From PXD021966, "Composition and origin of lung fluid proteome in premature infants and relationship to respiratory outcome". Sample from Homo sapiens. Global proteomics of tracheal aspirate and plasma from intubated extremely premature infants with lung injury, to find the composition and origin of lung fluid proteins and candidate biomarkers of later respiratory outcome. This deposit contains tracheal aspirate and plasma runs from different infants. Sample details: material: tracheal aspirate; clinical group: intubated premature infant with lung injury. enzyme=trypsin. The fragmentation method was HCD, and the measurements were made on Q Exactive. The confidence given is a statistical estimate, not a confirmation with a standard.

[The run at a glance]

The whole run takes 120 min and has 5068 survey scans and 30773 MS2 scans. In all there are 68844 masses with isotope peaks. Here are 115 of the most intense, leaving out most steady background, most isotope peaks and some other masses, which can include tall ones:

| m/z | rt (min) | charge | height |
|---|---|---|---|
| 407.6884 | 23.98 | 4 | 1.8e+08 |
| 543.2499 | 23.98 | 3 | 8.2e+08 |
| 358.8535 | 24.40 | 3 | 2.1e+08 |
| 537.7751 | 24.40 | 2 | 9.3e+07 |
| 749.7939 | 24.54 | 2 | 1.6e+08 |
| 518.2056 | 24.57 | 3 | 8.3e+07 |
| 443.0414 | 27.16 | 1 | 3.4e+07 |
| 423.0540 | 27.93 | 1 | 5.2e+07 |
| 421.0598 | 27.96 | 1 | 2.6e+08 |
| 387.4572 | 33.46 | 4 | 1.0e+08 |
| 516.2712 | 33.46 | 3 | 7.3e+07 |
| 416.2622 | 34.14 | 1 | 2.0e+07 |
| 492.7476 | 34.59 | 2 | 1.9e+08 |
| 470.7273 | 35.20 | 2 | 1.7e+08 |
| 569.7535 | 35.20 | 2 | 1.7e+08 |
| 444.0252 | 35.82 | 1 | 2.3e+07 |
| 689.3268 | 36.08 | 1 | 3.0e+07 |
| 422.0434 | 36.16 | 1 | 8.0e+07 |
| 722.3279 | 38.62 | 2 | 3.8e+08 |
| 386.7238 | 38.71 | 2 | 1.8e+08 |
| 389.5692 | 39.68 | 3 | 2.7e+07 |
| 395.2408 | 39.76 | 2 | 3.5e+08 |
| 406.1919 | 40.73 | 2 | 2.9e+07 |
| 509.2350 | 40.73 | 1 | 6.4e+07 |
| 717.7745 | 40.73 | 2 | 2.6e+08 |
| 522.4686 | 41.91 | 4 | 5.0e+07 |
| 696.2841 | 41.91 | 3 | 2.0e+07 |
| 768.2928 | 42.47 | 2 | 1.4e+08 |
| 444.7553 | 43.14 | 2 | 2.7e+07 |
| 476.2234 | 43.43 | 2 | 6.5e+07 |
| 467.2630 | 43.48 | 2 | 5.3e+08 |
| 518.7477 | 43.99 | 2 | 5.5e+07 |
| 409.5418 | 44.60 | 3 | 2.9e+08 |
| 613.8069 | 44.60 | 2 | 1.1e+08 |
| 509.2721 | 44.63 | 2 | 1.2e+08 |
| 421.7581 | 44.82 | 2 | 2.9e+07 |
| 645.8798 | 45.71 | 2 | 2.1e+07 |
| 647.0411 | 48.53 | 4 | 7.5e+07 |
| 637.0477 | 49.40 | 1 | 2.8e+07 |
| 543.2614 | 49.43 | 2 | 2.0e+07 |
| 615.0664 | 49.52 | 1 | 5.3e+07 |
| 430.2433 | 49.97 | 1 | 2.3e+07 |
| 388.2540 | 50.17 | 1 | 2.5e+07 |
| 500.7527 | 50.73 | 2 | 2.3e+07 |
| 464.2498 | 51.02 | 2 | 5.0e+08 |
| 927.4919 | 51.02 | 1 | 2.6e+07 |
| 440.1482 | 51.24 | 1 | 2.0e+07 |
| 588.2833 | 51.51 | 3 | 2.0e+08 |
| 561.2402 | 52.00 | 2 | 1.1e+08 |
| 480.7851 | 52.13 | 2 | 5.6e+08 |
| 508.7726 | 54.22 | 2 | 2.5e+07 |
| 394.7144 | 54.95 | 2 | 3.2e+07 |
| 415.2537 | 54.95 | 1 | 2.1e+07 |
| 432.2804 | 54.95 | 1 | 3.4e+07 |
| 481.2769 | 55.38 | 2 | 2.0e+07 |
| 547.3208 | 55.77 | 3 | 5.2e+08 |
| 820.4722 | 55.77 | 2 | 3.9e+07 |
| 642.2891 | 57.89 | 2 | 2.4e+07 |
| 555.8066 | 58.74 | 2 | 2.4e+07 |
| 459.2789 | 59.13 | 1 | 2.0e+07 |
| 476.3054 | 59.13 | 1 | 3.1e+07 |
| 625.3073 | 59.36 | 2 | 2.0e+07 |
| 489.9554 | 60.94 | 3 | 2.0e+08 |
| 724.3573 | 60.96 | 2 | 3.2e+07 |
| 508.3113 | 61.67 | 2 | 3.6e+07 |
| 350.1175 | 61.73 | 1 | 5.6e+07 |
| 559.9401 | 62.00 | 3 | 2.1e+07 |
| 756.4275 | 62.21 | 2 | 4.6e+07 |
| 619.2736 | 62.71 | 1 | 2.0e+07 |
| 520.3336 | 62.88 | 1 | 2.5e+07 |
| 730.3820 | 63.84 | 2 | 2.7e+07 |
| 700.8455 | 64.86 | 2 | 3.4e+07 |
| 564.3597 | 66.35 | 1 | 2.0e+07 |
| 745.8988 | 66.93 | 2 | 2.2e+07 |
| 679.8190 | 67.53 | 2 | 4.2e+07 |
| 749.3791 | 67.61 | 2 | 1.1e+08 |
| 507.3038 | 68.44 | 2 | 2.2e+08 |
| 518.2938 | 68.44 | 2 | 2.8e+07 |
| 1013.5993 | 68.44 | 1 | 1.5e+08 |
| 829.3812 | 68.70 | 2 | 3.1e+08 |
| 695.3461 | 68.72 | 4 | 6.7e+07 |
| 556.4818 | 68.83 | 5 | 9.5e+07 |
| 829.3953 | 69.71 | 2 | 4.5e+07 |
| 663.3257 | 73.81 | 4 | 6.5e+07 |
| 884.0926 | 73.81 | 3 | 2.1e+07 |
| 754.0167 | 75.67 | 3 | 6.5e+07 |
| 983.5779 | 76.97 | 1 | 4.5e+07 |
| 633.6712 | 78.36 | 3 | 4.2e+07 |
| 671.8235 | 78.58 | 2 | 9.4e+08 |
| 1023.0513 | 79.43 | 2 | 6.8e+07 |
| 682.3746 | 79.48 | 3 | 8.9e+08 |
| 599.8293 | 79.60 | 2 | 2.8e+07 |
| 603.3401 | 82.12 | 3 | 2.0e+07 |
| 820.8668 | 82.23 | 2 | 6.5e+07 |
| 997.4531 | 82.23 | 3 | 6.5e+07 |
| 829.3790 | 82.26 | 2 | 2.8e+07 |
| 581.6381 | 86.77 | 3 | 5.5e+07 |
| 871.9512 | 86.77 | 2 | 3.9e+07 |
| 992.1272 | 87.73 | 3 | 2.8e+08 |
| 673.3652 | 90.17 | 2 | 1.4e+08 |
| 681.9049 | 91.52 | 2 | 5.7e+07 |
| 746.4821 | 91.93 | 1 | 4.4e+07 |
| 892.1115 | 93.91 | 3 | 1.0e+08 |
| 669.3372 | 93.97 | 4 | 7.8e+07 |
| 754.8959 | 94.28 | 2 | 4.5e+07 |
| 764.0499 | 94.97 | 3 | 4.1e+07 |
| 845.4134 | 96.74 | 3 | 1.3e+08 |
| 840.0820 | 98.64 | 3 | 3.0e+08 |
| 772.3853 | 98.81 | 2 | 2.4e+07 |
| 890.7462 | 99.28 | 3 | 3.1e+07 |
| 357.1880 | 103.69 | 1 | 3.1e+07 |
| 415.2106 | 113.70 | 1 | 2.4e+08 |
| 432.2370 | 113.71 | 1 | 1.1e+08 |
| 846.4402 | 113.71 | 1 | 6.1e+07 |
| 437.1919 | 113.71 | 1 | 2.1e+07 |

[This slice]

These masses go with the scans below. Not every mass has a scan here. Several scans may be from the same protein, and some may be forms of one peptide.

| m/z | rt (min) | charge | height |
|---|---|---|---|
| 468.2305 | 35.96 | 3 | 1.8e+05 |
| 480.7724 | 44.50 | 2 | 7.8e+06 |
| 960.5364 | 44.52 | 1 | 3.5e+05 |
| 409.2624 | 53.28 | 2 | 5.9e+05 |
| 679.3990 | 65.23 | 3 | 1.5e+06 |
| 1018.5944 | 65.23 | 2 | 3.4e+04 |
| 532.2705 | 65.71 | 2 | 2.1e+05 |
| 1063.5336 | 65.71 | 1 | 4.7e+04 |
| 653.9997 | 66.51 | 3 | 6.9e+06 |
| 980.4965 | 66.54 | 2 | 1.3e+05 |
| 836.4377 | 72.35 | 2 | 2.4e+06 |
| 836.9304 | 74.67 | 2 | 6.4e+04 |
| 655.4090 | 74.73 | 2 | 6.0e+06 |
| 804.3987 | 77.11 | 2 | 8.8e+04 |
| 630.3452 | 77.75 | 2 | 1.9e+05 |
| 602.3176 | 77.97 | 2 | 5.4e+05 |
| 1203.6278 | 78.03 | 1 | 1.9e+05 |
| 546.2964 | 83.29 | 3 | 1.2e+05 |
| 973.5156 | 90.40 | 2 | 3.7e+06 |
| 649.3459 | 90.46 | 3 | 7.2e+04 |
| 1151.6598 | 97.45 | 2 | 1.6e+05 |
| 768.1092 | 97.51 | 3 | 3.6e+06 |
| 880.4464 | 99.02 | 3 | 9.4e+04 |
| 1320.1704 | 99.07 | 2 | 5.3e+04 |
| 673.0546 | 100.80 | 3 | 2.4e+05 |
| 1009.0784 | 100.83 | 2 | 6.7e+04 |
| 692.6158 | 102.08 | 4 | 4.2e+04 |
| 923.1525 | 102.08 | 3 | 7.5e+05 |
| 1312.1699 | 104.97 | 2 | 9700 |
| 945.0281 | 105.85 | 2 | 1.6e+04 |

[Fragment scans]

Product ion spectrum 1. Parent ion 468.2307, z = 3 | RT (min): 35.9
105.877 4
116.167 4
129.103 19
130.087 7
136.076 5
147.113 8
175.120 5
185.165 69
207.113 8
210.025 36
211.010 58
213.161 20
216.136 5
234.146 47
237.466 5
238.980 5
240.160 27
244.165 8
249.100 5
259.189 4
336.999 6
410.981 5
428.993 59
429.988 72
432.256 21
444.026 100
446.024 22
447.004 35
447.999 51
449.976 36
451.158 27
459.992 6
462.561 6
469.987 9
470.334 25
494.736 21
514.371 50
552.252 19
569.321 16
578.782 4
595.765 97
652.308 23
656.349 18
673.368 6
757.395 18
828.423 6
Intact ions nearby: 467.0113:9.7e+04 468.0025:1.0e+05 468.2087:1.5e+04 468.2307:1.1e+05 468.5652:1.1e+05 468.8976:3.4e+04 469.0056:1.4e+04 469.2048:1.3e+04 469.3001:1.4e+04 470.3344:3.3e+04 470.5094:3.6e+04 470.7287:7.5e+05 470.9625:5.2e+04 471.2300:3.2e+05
Fragment matches: {"y1": 175.120, "y4": 432.256, "y5": 569.321, "y6": 656.349, "y7": 757.395, "y8": 828.423, "y9(2+)": 494.736, "y10(2+)": 552.252, "y11(2+)": 595.765, "y12(2+)": 652.308, "b2": 213.161, "a2": 185.165, "precursor-17(3+)": 462.561}
Best hit: VLSDC[Carbamidomethyl]ATSHGSLR
Posterior probability: 0.99
From: BPI fold-containing family B member 1 (BPIFB1, Q8TDL5)

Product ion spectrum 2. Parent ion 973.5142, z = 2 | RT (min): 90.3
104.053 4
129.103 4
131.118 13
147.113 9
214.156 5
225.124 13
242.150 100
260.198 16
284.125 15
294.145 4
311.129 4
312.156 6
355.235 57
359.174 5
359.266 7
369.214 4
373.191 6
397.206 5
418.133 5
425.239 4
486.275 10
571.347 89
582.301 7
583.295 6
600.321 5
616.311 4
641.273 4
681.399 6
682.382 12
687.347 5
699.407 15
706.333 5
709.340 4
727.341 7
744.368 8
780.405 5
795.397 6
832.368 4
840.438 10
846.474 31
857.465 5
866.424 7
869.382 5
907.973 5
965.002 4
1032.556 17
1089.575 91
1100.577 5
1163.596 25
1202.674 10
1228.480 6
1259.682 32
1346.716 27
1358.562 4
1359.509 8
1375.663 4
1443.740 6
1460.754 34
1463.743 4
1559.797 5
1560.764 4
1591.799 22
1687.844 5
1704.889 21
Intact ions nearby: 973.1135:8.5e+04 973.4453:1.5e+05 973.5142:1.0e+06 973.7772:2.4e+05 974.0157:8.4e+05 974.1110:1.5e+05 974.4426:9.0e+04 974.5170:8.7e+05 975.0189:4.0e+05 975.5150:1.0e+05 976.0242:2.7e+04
Fragment matches: {"y1": 147.113, "y2": 260.198, "y3": 359.266, "y5": 571.347, "y6": 699.407, "y7": 846.474, "y8": 1032.556, "y9": 1089.575, "y11": 1259.682, "y12": 1346.716, "y13": 1460.754, "y14": 1591.799, "y15": 1704.889, "b2": 242.150, "b3": 355.235, "b4": 486.275, "b5": 600.321, "b6": 687.347, "b7": 744.368, "b8": 857.465, "y1-18": 129.103, "y6-18": 681.399, "y6-17": 682.382, "y13-17": 1443.740, "y15-17": 1687.844, "y16-18(2+)": 907.973, "b2-17": 225.124, "b5-17": 583.295, "b7-17": 727.341, "b8-17": 840.438, "a2": 214.156, "precursor-17(2+)": 965.002, "internal-PDV": 312.156, "internal-LMN": 359.174, "internal-QLM": 373.191, "internal-PDVL": 425.239, "Imm-M": 104.053}
Best hit: IQLMNSGIGWFQPDVLK
Posterior probability: 0.99
From: BPI fold-containing family B member 1 (BPIFB1, Q8TDL5)

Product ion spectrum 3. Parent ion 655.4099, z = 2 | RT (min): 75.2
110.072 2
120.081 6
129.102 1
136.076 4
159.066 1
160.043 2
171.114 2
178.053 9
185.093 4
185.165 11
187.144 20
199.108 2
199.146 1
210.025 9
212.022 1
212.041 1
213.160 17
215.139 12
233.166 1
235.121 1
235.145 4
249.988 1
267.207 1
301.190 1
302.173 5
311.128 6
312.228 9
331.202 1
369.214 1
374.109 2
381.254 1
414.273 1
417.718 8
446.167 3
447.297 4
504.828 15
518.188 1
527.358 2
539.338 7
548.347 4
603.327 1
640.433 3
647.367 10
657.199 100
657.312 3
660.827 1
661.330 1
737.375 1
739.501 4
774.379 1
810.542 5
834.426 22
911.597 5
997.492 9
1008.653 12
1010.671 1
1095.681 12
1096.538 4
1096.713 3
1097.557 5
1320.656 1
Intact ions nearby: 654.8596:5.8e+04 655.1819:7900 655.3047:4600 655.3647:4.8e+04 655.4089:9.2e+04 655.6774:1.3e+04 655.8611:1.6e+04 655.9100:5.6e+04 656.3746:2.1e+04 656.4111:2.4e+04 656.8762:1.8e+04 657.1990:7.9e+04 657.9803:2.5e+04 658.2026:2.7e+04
Fragment matches: {"y3": 301.190, "y4": 414.273, "y5": 527.358, "y6": 640.433, "y7": 739.501, "y8": 810.542, "y9": 911.597, "y10": 1008.653, "y10(2+)": 504.828, "y11": 1095.681, "y11(2+)": 548.347, "b2": 215.139, "b3": 302.173, "y1-18": 129.102, "y9-18(2+)": 447.297, "y11-18(2+)": 539.338, "a2": 187.144, "internal-PTAV": 369.214, "internal-ILGP": 381.254}
Best hit: TLSPTAVLILGPK
Posterior probability: 0.99
From: BPI fold-containing family B member 1 (BPIFB1, Q8TDL5)

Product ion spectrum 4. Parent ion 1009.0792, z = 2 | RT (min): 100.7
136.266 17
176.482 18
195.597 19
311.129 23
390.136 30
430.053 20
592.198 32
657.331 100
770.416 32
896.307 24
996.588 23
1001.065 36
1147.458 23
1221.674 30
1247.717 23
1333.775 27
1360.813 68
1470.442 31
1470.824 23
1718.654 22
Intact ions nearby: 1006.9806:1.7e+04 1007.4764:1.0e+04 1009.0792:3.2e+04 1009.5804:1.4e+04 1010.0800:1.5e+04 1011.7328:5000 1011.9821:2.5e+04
Fragment matches: {"y6": 657.331, "y7": 770.416, "y9": 996.588, "y12": 1333.775, "b11": 1247.717, "b12": 1360.813}
Best hit: NIITEIIHSILLPNQNGK
Posterior probability: 0.60
From: BPI fold-containing family B member 1 (BPIFB1, Q8TDL5), if the peptide is right

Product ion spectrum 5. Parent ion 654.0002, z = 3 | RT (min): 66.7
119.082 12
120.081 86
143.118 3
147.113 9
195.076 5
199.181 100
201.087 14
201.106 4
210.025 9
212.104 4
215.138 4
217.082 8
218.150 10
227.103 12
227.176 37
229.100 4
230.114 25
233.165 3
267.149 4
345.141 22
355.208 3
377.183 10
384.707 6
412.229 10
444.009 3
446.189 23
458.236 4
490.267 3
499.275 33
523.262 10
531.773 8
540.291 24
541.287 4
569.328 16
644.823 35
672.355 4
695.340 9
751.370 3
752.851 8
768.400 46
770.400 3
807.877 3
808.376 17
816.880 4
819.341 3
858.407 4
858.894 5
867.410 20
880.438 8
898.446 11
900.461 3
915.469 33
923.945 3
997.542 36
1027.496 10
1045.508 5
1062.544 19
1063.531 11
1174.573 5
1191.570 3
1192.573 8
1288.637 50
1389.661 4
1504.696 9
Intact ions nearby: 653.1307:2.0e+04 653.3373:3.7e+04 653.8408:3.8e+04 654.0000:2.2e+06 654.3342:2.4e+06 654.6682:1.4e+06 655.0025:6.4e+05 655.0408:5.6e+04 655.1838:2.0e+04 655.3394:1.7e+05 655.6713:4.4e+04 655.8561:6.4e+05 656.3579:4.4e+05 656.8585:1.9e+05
Fragment matches: {"y1": 147.113, "y2": 218.150, "y3": 355.208, "y4": 412.229, "y5": 540.291, "y7": 768.400, "y7(2+)": 384.707, "y8": 915.469, "y8(2+)": 458.236, "y9": 1062.544, "y9(2+)": 531.773, "y10": 1191.570, "y11": 1288.637, "y11(2+)": 644.823, "y12": 1389.661, "y12(2+)": 695.340, "y13": 1504.696, "y13(2+)": 752.851, "y14(2+)": 816.880, "y15(2+)": 867.410, "y16(2+)": 923.945, "b2": 227.176, "b6": 672.355, "b8": 898.446, "b9": 1045.508, "b10": 1192.573, "y5-17": 523.262, "y7-17": 751.370, "y14-18(2+)": 807.877, "y14-17(2+)": 808.376, "y15-18(2+)": 858.407, "y15-17(2+)": 858.894, "b8-18": 880.438, "b9-18": 1027.496, "b10-18": 1174.573, "a2": 199.181, "internal-TQ-18": 212.104, "internal-LT": 215.138, "internal-DT": 217.082, "internal-PE": 227.103, "internal-TQ": 230.114, "internal-TQD": 345.141, "internal-TQDT": 446.189, "Imm-F": 120.081}
Best hit: ILTQDTPEFFIDQGHAK
Posterior probability: 0.99
From: BPI fold-containing family B member 1 (BPIFB1, Q8TDL5)

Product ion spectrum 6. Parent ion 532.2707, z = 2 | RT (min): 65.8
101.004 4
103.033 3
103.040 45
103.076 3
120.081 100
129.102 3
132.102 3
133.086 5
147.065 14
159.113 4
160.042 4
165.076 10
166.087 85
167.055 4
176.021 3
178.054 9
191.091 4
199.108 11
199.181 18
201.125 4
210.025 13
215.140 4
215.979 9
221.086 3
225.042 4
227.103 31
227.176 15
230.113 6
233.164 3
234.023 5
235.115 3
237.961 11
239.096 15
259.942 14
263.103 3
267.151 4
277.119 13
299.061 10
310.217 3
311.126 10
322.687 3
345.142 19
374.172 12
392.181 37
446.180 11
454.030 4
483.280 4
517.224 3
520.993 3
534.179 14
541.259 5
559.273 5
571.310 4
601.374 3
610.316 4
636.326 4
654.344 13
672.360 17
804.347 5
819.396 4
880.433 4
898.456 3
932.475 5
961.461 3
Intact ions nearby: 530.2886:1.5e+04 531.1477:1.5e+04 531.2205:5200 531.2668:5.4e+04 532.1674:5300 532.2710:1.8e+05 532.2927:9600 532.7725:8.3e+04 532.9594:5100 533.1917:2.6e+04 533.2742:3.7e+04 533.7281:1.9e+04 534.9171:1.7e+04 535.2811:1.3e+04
Compared with scan 5, the neutral mass is about 896.45 Da lighter. The peaks in common include scan 5's b2, b6 and b8. Moved by the same mass: that scan's y9 to 166.087 (y1 here), y11 to 392.181 (y3 here).
Fragment matches: {"y1": 166.087, "y3": 392.181, "b2": 227.176, "b5": 571.310, "b6": 672.360, "b8": 898.456, "y2-18": 277.119, "y3-18": 374.172, "b3-18": 310.217, "b6-18": 654.344, "a2": 199.181, "internal-TP": 199.108, "internal-LT": 215.140, "internal-PE": 227.103, "internal-TQ": 230.113, "internal-TQD": 345.142, "Imm-F": 120.081}
Best hit: ILTQDTPEF
Posterior probability: 0.95
From: BPI fold-containing family B member 1 (BPIFB1, Q8TDL5)

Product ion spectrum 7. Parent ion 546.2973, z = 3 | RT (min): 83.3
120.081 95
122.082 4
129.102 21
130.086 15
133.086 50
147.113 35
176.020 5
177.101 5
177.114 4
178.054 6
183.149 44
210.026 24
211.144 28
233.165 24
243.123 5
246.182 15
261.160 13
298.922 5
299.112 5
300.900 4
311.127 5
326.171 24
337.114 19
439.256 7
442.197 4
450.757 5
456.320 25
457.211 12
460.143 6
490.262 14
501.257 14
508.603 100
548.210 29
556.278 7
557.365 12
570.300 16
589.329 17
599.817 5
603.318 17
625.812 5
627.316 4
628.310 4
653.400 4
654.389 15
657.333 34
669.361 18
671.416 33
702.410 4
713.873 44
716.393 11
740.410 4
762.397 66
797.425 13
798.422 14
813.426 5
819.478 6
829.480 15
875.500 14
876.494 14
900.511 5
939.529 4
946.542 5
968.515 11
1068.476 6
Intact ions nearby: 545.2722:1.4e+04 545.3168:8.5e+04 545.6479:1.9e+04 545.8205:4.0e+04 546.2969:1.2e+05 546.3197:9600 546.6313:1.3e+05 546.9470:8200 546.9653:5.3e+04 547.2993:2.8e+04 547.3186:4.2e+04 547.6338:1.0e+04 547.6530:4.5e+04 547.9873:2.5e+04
Fragment matches: none
Best hit: unassigned

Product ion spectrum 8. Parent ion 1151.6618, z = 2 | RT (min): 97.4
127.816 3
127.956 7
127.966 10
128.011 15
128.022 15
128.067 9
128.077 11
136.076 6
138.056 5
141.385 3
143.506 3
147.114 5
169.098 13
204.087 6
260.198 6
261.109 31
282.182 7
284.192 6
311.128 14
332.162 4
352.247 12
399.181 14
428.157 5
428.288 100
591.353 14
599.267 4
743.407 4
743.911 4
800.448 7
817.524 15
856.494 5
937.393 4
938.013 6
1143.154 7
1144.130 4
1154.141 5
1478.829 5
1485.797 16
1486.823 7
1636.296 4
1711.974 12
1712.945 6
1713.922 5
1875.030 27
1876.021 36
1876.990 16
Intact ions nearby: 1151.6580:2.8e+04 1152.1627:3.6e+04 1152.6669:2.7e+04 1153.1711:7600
Fragment matches: {"y1": 147.114, "y2": 260.198, "y4": 428.288, "y5": 591.353, "y7": 817.524, "b13": 1485.797, "b13(2+)": 743.407, "b15": 1711.974, "b15(2+)": 856.494, "b16": 1875.030, "b16(2+)": 938.013, "precursor-17(2+)": 1143.154, "internal-PA": 169.098, "internal-PAI": 282.182, "internal-YPA": 332.162, "Imm-Y": 136.076, "b13(2+) iso1": 743.911, "b16 iso1": 1876.021}
Best hit: VPISLSIDRLEFDLLYPAIK
Posterior probability: 0.90
From: BPI fold-containing family B member 1 (BPIFB1, Q8TDL5)

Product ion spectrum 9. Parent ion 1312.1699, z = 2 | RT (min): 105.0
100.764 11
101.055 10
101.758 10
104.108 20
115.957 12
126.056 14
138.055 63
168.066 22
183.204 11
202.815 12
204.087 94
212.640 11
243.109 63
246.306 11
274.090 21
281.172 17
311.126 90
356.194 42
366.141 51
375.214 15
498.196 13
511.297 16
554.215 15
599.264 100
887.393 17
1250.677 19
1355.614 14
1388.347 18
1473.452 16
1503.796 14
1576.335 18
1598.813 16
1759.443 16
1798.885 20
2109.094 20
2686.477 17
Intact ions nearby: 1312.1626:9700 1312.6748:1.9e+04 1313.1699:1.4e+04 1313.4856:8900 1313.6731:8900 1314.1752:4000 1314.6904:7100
Fragment matches: {"y11": 1250.677, "y14": 1598.813, "y16": 1798.885, "b2": 243.109, "b3": 356.194}
Best hit: NQLC[Carbamidomethyl]PVIEASFNGMYADLLQLVK
Posterior probability: 0.60
From: BPI fold-containing family B member 1 (BPIFB1, Q8TDL5), if the peptide is right

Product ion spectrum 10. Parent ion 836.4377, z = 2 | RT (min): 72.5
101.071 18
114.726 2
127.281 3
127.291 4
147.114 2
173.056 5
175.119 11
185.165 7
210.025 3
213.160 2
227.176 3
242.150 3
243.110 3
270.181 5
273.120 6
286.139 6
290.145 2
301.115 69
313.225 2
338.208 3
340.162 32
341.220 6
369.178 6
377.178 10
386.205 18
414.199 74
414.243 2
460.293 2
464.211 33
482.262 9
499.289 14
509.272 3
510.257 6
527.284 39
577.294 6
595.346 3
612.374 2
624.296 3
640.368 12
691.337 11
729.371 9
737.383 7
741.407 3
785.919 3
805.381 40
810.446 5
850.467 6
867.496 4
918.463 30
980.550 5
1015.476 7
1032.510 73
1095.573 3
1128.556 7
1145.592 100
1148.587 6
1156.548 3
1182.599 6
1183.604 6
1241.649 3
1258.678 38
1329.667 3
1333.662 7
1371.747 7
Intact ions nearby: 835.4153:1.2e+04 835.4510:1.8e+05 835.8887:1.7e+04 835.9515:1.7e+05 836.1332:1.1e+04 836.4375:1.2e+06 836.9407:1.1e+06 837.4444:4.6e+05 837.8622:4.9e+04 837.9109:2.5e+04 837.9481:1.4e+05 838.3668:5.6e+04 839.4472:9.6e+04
Fragment matches: {"y1": 175.119, "y2": 290.145, "y3": 377.178, "y4": 464.211, "y5": 577.294, "y6": 691.337, "y7": 805.381, "y8": 918.463, "y9": 1032.510, "y10": 1145.592, "y11": 1258.678, "b2": 173.056, "b3": 301.115, "b4": 414.199, "b5": 527.284, "b6": 640.368, "b8": 867.496, "b10": 1095.573, "y9-17": 1015.476, "y10-17": 1128.556, "y11-17": 1241.649, "y13-18(2+)": 741.407, "b5-18": 509.272, "b5-17": 510.257, "b7-17": 737.383, "b8-17": 850.467, "a3": 273.120, "a4": 386.205, "a5": 499.289, "a6": 612.374, "internal-LI": 227.176, "internal-QL": 242.150, "internal-ILN": 341.220, "Imm-Q": 101.071}
Best hit: GDQLILNLNNISSDR
Posterior probability: 0.99
From: BPI fold-containing family B member 1 (BPIFB1, Q8TDL5)

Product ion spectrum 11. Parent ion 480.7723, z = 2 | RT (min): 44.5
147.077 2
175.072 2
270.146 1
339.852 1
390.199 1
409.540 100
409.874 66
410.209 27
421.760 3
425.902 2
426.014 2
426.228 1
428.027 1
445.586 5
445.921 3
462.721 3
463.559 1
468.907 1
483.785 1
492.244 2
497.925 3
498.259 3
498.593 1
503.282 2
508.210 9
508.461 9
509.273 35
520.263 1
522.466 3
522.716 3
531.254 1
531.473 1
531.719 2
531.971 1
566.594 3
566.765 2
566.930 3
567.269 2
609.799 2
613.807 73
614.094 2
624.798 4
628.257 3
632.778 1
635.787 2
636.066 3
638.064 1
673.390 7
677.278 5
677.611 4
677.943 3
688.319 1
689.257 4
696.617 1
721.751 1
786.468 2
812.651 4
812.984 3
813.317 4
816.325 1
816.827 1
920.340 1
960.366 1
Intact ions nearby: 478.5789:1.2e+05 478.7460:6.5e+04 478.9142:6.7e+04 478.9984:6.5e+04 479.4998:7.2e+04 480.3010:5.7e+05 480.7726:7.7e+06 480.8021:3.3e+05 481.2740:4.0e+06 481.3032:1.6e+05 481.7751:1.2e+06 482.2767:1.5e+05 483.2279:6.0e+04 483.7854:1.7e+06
Fragment matches: {"y3": 390.199, "y4": 503.282, "y6": 673.390, "y7": 786.468, "b2": 175.072, "b3-18": 270.146, "a2": 147.077}
Best hit: SSIGLINEK
Posterior probability: 0.90
From: BPI fold-containing family B member 1 (BPIFB1, Q8TDL5)

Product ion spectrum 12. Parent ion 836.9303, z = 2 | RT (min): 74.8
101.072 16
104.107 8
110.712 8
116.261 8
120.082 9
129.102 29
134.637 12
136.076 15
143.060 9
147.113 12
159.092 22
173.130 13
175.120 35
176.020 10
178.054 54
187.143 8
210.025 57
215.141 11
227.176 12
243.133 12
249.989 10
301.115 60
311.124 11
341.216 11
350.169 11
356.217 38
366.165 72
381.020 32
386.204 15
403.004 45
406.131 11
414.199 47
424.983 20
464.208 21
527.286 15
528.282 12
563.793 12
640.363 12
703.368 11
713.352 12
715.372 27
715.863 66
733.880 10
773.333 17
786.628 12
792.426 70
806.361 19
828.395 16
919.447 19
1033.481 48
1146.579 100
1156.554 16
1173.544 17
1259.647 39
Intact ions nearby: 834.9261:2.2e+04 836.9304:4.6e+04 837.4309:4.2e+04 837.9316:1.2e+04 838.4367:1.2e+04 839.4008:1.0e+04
Against scan 10, this peptide measures about 0.99 Da heavier. The peaks in common include that scan's b3, b4, b5, b6, y1 and y4. Moved by the same mass: scan 10's y7 to 806.361, y8 to 919.447, y9 to 1033.481, y10 to 1146.579, y11 to 1259.647.
Fragment matches: {"y1": 175.120, "y4": 464.208, "y7": 806.361, "y8": 919.447, "y9": 1033.481, "y10": 1146.579, "y11": 1259.647, "b3": 301.115, "b4": 414.199, "b5": 527.286, "b6": 640.363, "a4": 386.204, "internal-ILN": 341.216, "Imm-Q": 101.072}
Best hit: GDQLILNLNN[Deamidated]ISSDR
Posterior probability: 0.55
Runners-up: GDQLILNLN[Deamidated]NISSDR, 0.40
From: BPI fold-containing family B member 1 (BPIFB1, Q8TDL5)

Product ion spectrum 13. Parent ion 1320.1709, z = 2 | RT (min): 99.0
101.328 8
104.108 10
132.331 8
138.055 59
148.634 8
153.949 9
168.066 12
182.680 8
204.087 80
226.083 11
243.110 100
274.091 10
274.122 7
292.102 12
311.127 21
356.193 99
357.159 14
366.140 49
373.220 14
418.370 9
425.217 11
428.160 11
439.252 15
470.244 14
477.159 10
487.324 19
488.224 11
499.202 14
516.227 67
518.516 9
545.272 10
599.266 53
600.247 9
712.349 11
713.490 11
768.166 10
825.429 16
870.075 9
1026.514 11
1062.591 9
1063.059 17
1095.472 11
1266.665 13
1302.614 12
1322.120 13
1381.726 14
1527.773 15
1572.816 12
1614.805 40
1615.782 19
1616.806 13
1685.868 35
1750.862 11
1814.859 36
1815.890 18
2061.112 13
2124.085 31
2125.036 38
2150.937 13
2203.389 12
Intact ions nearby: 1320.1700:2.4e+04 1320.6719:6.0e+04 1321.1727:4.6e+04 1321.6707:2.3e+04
Fragment matches: {"y4": 487.324, "y6": 713.490, "y11": 1266.665, "y13": 1527.773, "y14": 1614.805, "y15": 1685.868, "y19": 2124.085, "b2": 243.110, "b3": 356.193, "b4": 516.227, "b6": 712.349, "b7": 825.429, "b2-17": 226.083, "b4-17": 499.202, "internal-C[Carbamidomethyl]PV": 357.159, "internal-PVIE": 439.252, "internal-LC[Carbamidomethyl]PV": 470.244}
Best hit: NQLC[Carbamidomethyl]PVIEASFNGM[Oxidation]YADLLQLVK
Posterior probability: 0.99
From: BPI fold-containing family B member 1 (BPIFB1, Q8TDL5)

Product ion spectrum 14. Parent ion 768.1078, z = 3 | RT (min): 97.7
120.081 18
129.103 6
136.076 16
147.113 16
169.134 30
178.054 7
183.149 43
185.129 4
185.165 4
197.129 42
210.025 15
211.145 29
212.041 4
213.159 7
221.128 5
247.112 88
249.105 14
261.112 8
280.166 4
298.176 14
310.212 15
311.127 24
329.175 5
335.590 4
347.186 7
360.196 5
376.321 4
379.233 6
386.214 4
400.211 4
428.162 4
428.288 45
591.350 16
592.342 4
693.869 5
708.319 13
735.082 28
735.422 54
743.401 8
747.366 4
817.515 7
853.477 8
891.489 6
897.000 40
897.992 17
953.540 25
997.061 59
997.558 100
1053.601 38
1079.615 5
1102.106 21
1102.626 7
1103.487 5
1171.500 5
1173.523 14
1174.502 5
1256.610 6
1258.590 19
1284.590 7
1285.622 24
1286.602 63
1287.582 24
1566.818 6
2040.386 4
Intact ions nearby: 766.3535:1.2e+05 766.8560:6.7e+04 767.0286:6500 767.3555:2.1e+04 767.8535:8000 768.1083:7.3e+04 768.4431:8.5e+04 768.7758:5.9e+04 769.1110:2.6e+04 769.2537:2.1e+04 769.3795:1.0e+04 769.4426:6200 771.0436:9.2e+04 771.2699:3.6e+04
The same neutral mass as scan 8, at another charge and at about the same time. Recurring here: scan 8's b13(2+), y1, y4, y5 and y7.
Fragment matches: {"y1": 147.113, "y4": 428.288, "y5": 591.350, "y7": 817.515, "y9": 1079.615, "y14(2+)": 853.477, "y15(2+)": 897.000, "y16(2+)": 953.540, "y17(2+)": 997.061, "y18(2+)": 1053.601, "y19(3+)": 735.082, "b2": 197.129, "b3": 310.212, "b13(2+)": 743.401, "y1-18": 129.103, "b4-18": 379.233, "a2": 169.134, "internal-PIS-18": 280.166, "internal-PIS": 298.176, "Imm-F": 120.081, "Imm-Y": 136.076, "y19(3+) iso1": 735.422, "y17(2+) iso1": 997.558}
Best hit: VPISLSIDRLEFDLLYPAIK
Posterior probability: 0.99
From: BPI fold-containing family B member 1 (BPIFB1, Q8TDL5)

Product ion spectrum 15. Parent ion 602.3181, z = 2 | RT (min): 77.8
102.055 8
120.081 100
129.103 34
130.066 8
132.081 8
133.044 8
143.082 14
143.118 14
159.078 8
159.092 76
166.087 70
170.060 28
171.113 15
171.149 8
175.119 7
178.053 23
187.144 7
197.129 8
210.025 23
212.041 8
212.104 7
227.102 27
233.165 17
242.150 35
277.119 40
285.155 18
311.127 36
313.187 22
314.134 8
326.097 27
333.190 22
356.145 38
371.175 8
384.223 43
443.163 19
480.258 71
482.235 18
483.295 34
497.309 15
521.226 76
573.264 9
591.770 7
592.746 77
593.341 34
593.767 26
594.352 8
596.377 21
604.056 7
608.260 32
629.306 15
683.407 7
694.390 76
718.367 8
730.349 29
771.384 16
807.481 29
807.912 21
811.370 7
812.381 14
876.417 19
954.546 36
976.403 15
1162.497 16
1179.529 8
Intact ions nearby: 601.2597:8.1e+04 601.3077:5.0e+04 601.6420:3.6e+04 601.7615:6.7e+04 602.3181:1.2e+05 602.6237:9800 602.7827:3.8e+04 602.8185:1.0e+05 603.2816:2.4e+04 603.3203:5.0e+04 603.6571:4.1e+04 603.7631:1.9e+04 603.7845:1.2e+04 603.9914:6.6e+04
Fragment matches: {"y1": 166.087, "y4": 521.226, "y5": 608.260, "b2": 143.082, "b3": 242.150, "b4": 313.187, "b5": 384.223, "b6": 483.295, "b7": 596.377, "b8": 683.407, "y2-18": 277.119, "internal-SPE": 314.134, "internal-PEE": 356.145, "Imm-E": 102.055, "Imm-F": 120.081}
Best hit: AAVAAVLSPEEF
Posterior probability: 0.99
From: BPI fold-containing family B member 1 (BPIFB1, Q8TDL5)

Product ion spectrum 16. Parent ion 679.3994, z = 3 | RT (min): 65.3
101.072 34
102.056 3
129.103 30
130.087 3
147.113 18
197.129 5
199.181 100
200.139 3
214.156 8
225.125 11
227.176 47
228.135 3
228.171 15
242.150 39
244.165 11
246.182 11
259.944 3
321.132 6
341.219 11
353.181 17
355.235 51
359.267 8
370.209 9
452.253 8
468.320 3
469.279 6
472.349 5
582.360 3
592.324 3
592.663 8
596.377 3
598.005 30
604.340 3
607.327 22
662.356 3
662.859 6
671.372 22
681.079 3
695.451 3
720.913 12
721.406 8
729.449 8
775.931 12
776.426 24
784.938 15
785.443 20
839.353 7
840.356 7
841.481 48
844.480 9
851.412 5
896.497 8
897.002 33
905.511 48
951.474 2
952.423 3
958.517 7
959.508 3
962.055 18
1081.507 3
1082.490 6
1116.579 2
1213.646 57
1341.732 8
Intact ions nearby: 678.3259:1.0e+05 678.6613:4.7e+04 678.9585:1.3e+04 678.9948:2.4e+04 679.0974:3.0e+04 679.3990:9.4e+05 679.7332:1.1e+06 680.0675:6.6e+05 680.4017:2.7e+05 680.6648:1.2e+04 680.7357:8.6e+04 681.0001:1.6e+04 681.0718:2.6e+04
Fragment matches: {"y1": 147.113, "y2": 246.182, "y3": 359.267, "y4": 472.349, "y6": 729.449, "y7": 844.480, "y8": 958.517, "y11": 1213.646, "y11(2+)": 607.327, "y12": 1341.732, "y12(2+)": 671.372, "y13(2+)": 720.913, "y14(2+)": 784.938, "y15(2+)": 841.481, "y16(2+)": 905.511, "y17(2+)": 962.055, "b2": 227.176, "b3": 355.235, "b4": 468.320, "b5": 596.377, "b6": 695.451, "y1-18": 129.103, "y1-17": 130.087, "y2-18": 228.171, "y12-17(2+)": 662.859, "y14-18(2+)": 775.931, "y14-17(2+)": 776.426, "y16-18(2+)": 896.497, "y16-17(2+)": 897.002, "a2": 199.181, "internal-QV-28": 200.139, "internal-LQ-28": 214.156, "internal-QV": 228.135, "internal-LQ": 242.150, "internal-LQV": 341.219, "internal-QLQ": 370.209, "internal-QLQV": 469.279, "Imm-Q": 101.072, "Imm-E": 102.056, "y14(2+) iso1": 785.443}
Best hit: ILQLQVKPSANDQELLVK
Posterior probability: 0.99
From: BPI fold-containing family B member 1 (BPIFB1, Q8TDL5)

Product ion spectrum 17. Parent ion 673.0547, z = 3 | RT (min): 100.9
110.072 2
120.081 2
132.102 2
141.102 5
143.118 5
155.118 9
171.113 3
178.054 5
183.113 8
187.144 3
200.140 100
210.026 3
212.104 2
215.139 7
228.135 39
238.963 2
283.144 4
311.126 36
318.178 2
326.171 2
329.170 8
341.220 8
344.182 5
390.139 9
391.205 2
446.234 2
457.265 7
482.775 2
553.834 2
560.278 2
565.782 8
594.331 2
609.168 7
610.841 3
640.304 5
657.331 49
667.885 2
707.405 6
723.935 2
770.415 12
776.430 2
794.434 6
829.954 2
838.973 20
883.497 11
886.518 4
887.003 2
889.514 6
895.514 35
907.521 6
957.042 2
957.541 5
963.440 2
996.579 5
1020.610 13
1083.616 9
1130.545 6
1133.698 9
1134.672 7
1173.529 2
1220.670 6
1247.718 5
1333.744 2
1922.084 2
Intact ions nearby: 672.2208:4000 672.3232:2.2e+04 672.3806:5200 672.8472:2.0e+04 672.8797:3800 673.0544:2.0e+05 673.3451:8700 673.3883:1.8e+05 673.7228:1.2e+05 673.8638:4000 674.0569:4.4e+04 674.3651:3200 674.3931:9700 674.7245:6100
Fragment matches: {"y3": 318.178, "y4": 446.234, "y5": 560.278, "y6": 657.331, "y6(2+)": 329.170, "y7": 770.415, "y8": 883.497, "y9": 996.579, "y10": 1083.616, "y11": 1220.670, "y11(2+)": 610.841, "y12": 1333.744, "y13(2+)": 723.935, "y15(2+)": 838.973, "y16(2+)": 895.514, "b2": 228.135, "b3": 341.220, "b10": 1134.672, "b11": 1247.718, "b16(2+)": 907.521, "y6-17": 640.304, "y15-18(2+)": 829.954, "y16-18(2+)": 886.518, "y16-17(2+)": 887.003, "a2": 200.140, "internal-IT-28": 187.144, "internal-PN": 212.104, "internal-IT": 215.139, "internal-ITE-18": 326.171, "internal-ITE": 344.182, "internal-IITE": 457.265, "Imm-H": 110.072}
Best hit: NIITEIIHSILLPNQNGK
Posterior probability: 0.99
From: BPI fold-containing family B member 1 (BPIFB1, Q8TDL5)

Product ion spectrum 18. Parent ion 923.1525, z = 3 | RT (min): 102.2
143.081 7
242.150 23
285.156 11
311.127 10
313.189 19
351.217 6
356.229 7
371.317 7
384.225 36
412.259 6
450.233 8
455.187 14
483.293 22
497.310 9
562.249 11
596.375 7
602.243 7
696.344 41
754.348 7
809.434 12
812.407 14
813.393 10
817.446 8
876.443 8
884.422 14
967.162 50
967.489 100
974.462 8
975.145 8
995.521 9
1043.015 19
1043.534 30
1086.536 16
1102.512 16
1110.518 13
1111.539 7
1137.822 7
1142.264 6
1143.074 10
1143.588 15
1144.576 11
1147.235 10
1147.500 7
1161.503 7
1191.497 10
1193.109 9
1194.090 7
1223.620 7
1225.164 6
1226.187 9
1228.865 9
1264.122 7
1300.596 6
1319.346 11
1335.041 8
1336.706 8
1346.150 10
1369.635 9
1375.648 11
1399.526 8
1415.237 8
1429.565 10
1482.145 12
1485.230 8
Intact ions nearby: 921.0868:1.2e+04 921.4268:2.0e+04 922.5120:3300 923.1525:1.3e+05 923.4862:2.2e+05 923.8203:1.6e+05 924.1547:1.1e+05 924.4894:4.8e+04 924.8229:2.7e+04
Against scan 15, the neutral mass is about 1563.81 Da heavier. The peaks in common include scan 15's b2, b3, b4, b5, b6 and b7.
Fragment matches: {"y6": 696.344, "y7": 809.434, "y9": 995.521, "y11": 1223.620, "y12": 1336.706, "y18(2+)": 1043.015, "y19(2+)": 1086.536, "y20(2+)": 1143.074, "b2": 143.081, "b3": 242.150, "b4": 313.189, "b5": 384.225, "b6": 483.293, "b7": 596.375, "a5": 356.229}
Best hit: AAVAAVLSPEEFM[Oxidation]VLLDSVLPESAHR
Posterior probability: 0.90
From: BPI fold-containing family B member 1 (BPIFB1, Q8TDL5)

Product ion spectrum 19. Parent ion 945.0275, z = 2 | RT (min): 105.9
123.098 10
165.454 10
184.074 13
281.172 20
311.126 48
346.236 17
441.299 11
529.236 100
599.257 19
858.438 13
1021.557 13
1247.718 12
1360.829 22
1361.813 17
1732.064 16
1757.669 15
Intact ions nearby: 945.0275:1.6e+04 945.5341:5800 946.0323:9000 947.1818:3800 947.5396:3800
Fragment matches: {"y5": 529.236, "b9": 1021.557, "b11": 1247.718, "b12": 1360.829}
Best hit: NIITEIIHSILLPNQNG
Posterior probability: 0.60
From: BPI fold-containing family B member 1 (BPIFB1, Q8TDL5), if the peptide is right

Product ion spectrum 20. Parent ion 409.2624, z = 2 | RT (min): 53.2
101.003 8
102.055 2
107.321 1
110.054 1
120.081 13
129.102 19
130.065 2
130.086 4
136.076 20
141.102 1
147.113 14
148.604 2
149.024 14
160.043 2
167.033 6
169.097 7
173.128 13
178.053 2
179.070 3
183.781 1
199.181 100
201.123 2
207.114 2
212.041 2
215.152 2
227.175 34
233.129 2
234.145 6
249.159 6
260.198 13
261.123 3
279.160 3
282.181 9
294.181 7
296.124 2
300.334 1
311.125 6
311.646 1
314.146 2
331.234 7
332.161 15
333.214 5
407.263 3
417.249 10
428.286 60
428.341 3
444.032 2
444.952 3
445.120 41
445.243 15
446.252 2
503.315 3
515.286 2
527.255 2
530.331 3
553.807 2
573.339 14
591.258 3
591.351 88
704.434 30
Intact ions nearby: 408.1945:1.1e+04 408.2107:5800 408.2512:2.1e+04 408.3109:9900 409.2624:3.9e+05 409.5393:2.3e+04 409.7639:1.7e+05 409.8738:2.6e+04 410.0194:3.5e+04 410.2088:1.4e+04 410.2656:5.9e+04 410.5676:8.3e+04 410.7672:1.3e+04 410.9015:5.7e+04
Relative to scan 14, this peptide measures about 1484.79 Da lighter. The peaks in common include scan 14's y1, y4 and y5.
Fragment matches: {"y1": 147.113, "y2": 260.198, "y3": 331.234, "y4": 428.286, "y5": 591.351, "y6": 704.434, "b2": 227.175, "y1-18": 129.102, "y1-17": 130.086, "a2": 199.181, "internal-PA-28": 141.102, "internal-PA": 169.097, "internal-YP-28": 233.129, "internal-YP": 261.123, "internal-PAI": 282.181, "internal-YPA": 332.161, "internal-LYPA": 445.243, "Imm-Y": 136.076}
Best hit: LLYPAIK
Posterior probability: 0.99
From: BPI fold-containing family B member 1 (BPIFB1, Q8TDL5)

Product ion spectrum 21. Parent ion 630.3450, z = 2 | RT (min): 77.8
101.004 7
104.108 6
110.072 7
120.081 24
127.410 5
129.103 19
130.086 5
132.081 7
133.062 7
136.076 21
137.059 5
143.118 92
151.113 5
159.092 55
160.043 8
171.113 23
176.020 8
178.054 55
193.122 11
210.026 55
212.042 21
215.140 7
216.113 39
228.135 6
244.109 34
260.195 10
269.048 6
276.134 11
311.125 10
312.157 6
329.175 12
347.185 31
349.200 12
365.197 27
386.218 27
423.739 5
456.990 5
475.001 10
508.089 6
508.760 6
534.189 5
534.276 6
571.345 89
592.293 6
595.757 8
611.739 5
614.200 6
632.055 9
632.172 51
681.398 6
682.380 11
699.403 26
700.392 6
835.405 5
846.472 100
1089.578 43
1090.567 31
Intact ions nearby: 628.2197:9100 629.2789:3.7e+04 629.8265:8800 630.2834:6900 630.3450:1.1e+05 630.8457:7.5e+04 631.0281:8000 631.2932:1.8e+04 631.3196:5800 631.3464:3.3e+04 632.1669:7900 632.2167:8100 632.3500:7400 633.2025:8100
Against scan 2, this peptide measures about 686.34 Da lighter. Shared peaks include that scan's y2, y5, y6, y7 and y9.
Fragment matches: {"y2": 260.195, "y5": 571.345, "y6": 699.403, "y7": 846.472, "y7(2+)": 423.739, "y9": 1089.578, "b2": 171.113, "b3": 228.135, "y1-18": 129.103, "y1-17": 130.086, "y6-18": 681.398, "y6-17": 682.380, "a2": 143.118, "internal-GW-28": 216.113, "internal-GW": 244.109, "internal-FQ": 276.134, "internal-PDV": 312.157, "Imm-F": 120.081, "Imm-W": 159.092}
Best hit: GIGWFQPDVLK
Posterior probability: 0.99
From: BPI fold-containing family B member 1 (BPIFB1, Q8TDL5)

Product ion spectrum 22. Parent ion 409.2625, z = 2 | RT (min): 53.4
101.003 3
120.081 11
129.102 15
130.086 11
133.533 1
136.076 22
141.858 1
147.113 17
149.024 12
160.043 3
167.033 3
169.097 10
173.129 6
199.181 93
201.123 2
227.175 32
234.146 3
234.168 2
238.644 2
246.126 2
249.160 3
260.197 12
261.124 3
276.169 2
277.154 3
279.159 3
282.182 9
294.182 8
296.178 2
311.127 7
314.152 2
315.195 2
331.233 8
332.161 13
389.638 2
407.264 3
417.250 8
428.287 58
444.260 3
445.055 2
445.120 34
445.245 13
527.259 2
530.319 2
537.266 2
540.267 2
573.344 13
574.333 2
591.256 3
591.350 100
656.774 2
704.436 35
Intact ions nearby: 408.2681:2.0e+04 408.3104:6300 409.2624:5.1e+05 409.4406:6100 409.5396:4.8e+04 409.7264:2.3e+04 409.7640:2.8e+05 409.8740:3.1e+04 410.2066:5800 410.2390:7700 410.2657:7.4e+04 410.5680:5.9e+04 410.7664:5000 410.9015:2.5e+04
Same precursor as scan 20 and at about the same time. Recurring here: that scan's b2, y1, y2, y3, y4, y5 and y6.
Fragment matches: {"y1": 147.113, "y2": 260.197, "y3": 331.233, "y4": 428.287, "y5": 591.350, "y5(2+)": 296.178, "y6": 704.436, "b2": 227.175, "y1-18": 129.102, "y1-17": 130.086, "a2": 199.181, "internal-PA": 169.097, "internal-LY-28": 249.160, "internal-YP": 261.124, "internal-LY": 277.154, "internal-PAI": 282.182, "internal-YPA": 332.161, "internal-LYPA": 445.245, "Imm-Y": 136.076}
Best hit: LLYPAIK
Posterior probability: 0.99
From: BPI fold-containing family B member 1 (BPIFB1, Q8TDL5)

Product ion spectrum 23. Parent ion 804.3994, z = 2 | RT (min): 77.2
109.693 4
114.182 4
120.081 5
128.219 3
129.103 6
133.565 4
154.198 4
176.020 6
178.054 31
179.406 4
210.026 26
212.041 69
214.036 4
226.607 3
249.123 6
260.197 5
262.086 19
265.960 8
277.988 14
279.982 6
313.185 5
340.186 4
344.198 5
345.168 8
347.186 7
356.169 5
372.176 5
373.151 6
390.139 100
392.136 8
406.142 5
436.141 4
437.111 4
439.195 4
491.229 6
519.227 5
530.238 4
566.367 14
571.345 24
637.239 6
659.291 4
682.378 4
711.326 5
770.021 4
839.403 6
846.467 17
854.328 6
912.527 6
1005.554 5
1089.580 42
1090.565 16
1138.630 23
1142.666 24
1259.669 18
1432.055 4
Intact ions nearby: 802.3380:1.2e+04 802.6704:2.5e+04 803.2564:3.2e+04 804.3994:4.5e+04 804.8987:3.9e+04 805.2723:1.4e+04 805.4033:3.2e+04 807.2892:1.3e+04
Compared with scan 2, this peptide measures about 338.23 Da lighter. The peaks in common include that scan's y2, y5, y7, y9 and y11. Shifted by that mass: scan 2's b5 to 262.086 (b2 here), b7 to 406.142 (b4 here), b8 to 519.227 (b5 here).
Fragment matches: {"y2": 260.197, "y5": 571.345, "y7": 846.467, "y9": 1089.580, "y11": 1259.669, "b2": 262.086, "b4": 406.142, "b5": 519.227, "y1-18": 129.103, "y6-17": 682.378, "a5": 491.229, "Imm-F": 120.081}
Best hit: M[Oxidation]NSGIGWFQPDVLK
Posterior probability: 0.99
From: BPI fold-containing family B member 1 (BPIFB1, Q8TDL5)

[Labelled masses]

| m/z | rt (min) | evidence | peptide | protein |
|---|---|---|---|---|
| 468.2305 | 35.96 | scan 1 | VLSDC[Carbamidomethyl]ATSHGSLR | BPIFB1 |
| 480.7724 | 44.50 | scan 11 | SSIGLINEK | BPIFB1 |
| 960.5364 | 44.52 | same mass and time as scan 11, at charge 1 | SSIGLINEK | BPIFB1 |
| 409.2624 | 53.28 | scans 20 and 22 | LLYPAIK | BPIFB1 |
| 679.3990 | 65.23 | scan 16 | ILQLQVKPSANDQELLVK | BPIFB1 |
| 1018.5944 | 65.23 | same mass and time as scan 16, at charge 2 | ILQLQVKPSANDQELLVK | BPIFB1 |
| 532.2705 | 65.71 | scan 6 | ILTQDTPEF | BPIFB1 |
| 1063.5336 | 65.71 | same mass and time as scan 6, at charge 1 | ILTQDTPEF | BPIFB1 |
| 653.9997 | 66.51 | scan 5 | ILTQDTPEFFIDQGHAK | BPIFB1 |
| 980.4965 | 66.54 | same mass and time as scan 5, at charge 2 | ILTQDTPEFFIDQGHAK | BPIFB1 |
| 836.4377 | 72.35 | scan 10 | GDQLILNLNNISSDR | BPIFB1 |
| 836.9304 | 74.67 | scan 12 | GDQLILNLNN[Deamidated]ISSDR (site uncertain) | BPIFB1 |
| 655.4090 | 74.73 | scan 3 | TLSPTAVLILGPK | BPIFB1 |
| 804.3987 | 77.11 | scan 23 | M[Oxidation]NSGIGWFQPDVLK | BPIFB1 |
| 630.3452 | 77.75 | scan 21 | GIGWFQPDVLK | BPIFB1 |
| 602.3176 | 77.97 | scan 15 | AAVAAVLSPEEF | BPIFB1 |
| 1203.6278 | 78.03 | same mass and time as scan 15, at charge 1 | AAVAAVLSPEEF | BPIFB1 |
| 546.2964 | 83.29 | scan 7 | unknown | - |
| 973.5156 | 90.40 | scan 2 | IQLMNSGIGWFQPDVLK | BPIFB1 |
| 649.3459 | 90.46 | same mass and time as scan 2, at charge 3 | IQLMNSGIGWFQPDVLK | BPIFB1 |
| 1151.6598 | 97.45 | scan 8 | VPISLSIDRLEFDLLYPAIK | BPIFB1 |
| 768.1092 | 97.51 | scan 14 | VPISLSIDRLEFDLLYPAIK | BPIFB1 |
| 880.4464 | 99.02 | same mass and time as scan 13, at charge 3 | NQLC[Carbamidomethyl]PVIEASFNGM[Oxidation]YADLLQLVK | BPIFB1 |
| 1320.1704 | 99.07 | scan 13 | NQLC[Carbamidomethyl]PVIEASFNGM[Oxidation]YADLLQLVK | BPIFB1 |
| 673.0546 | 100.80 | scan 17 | NIITEIIHSILLPNQNGK | BPIFB1 |
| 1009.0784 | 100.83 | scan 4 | NIITEIIHSILLPNQNGK (uncertain) | BPIFB1, if the peptide is right |
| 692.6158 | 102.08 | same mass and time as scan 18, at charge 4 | AAVAAVLSPEEFM[Oxidation]VLLDSVLPESAHR | BPIFB1 |
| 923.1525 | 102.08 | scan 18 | AAVAAVLSPEEFM[Oxidation]VLLDSVLPESAHR | BPIFB1 |
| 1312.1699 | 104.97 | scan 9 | NQLC[Carbamidomethyl]PVIEASFNGMYADLLQLVK (uncertain) | BPIFB1, if the peptide is right |
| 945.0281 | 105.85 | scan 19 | NIITEIIHSILLPNQNG (uncertain) | BPIFB1, if the peptide is right |

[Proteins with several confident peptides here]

- Scans 1, 2, 3, 5, 6, 8, 10, 11, 12, 13, 14, 15, 16, 17, 18, 20, 21, 22 and 23: 16 peptides of BPI fold-containing family B member 1 (BPIFB1, Q8TDL5). These scans cover residues 22-34, 94-111, 154-166, 198-240, 291-316, 319-327, 340-356 and 392-441 of its 484 residues. Scans 4, 9 and 19 may belong here too.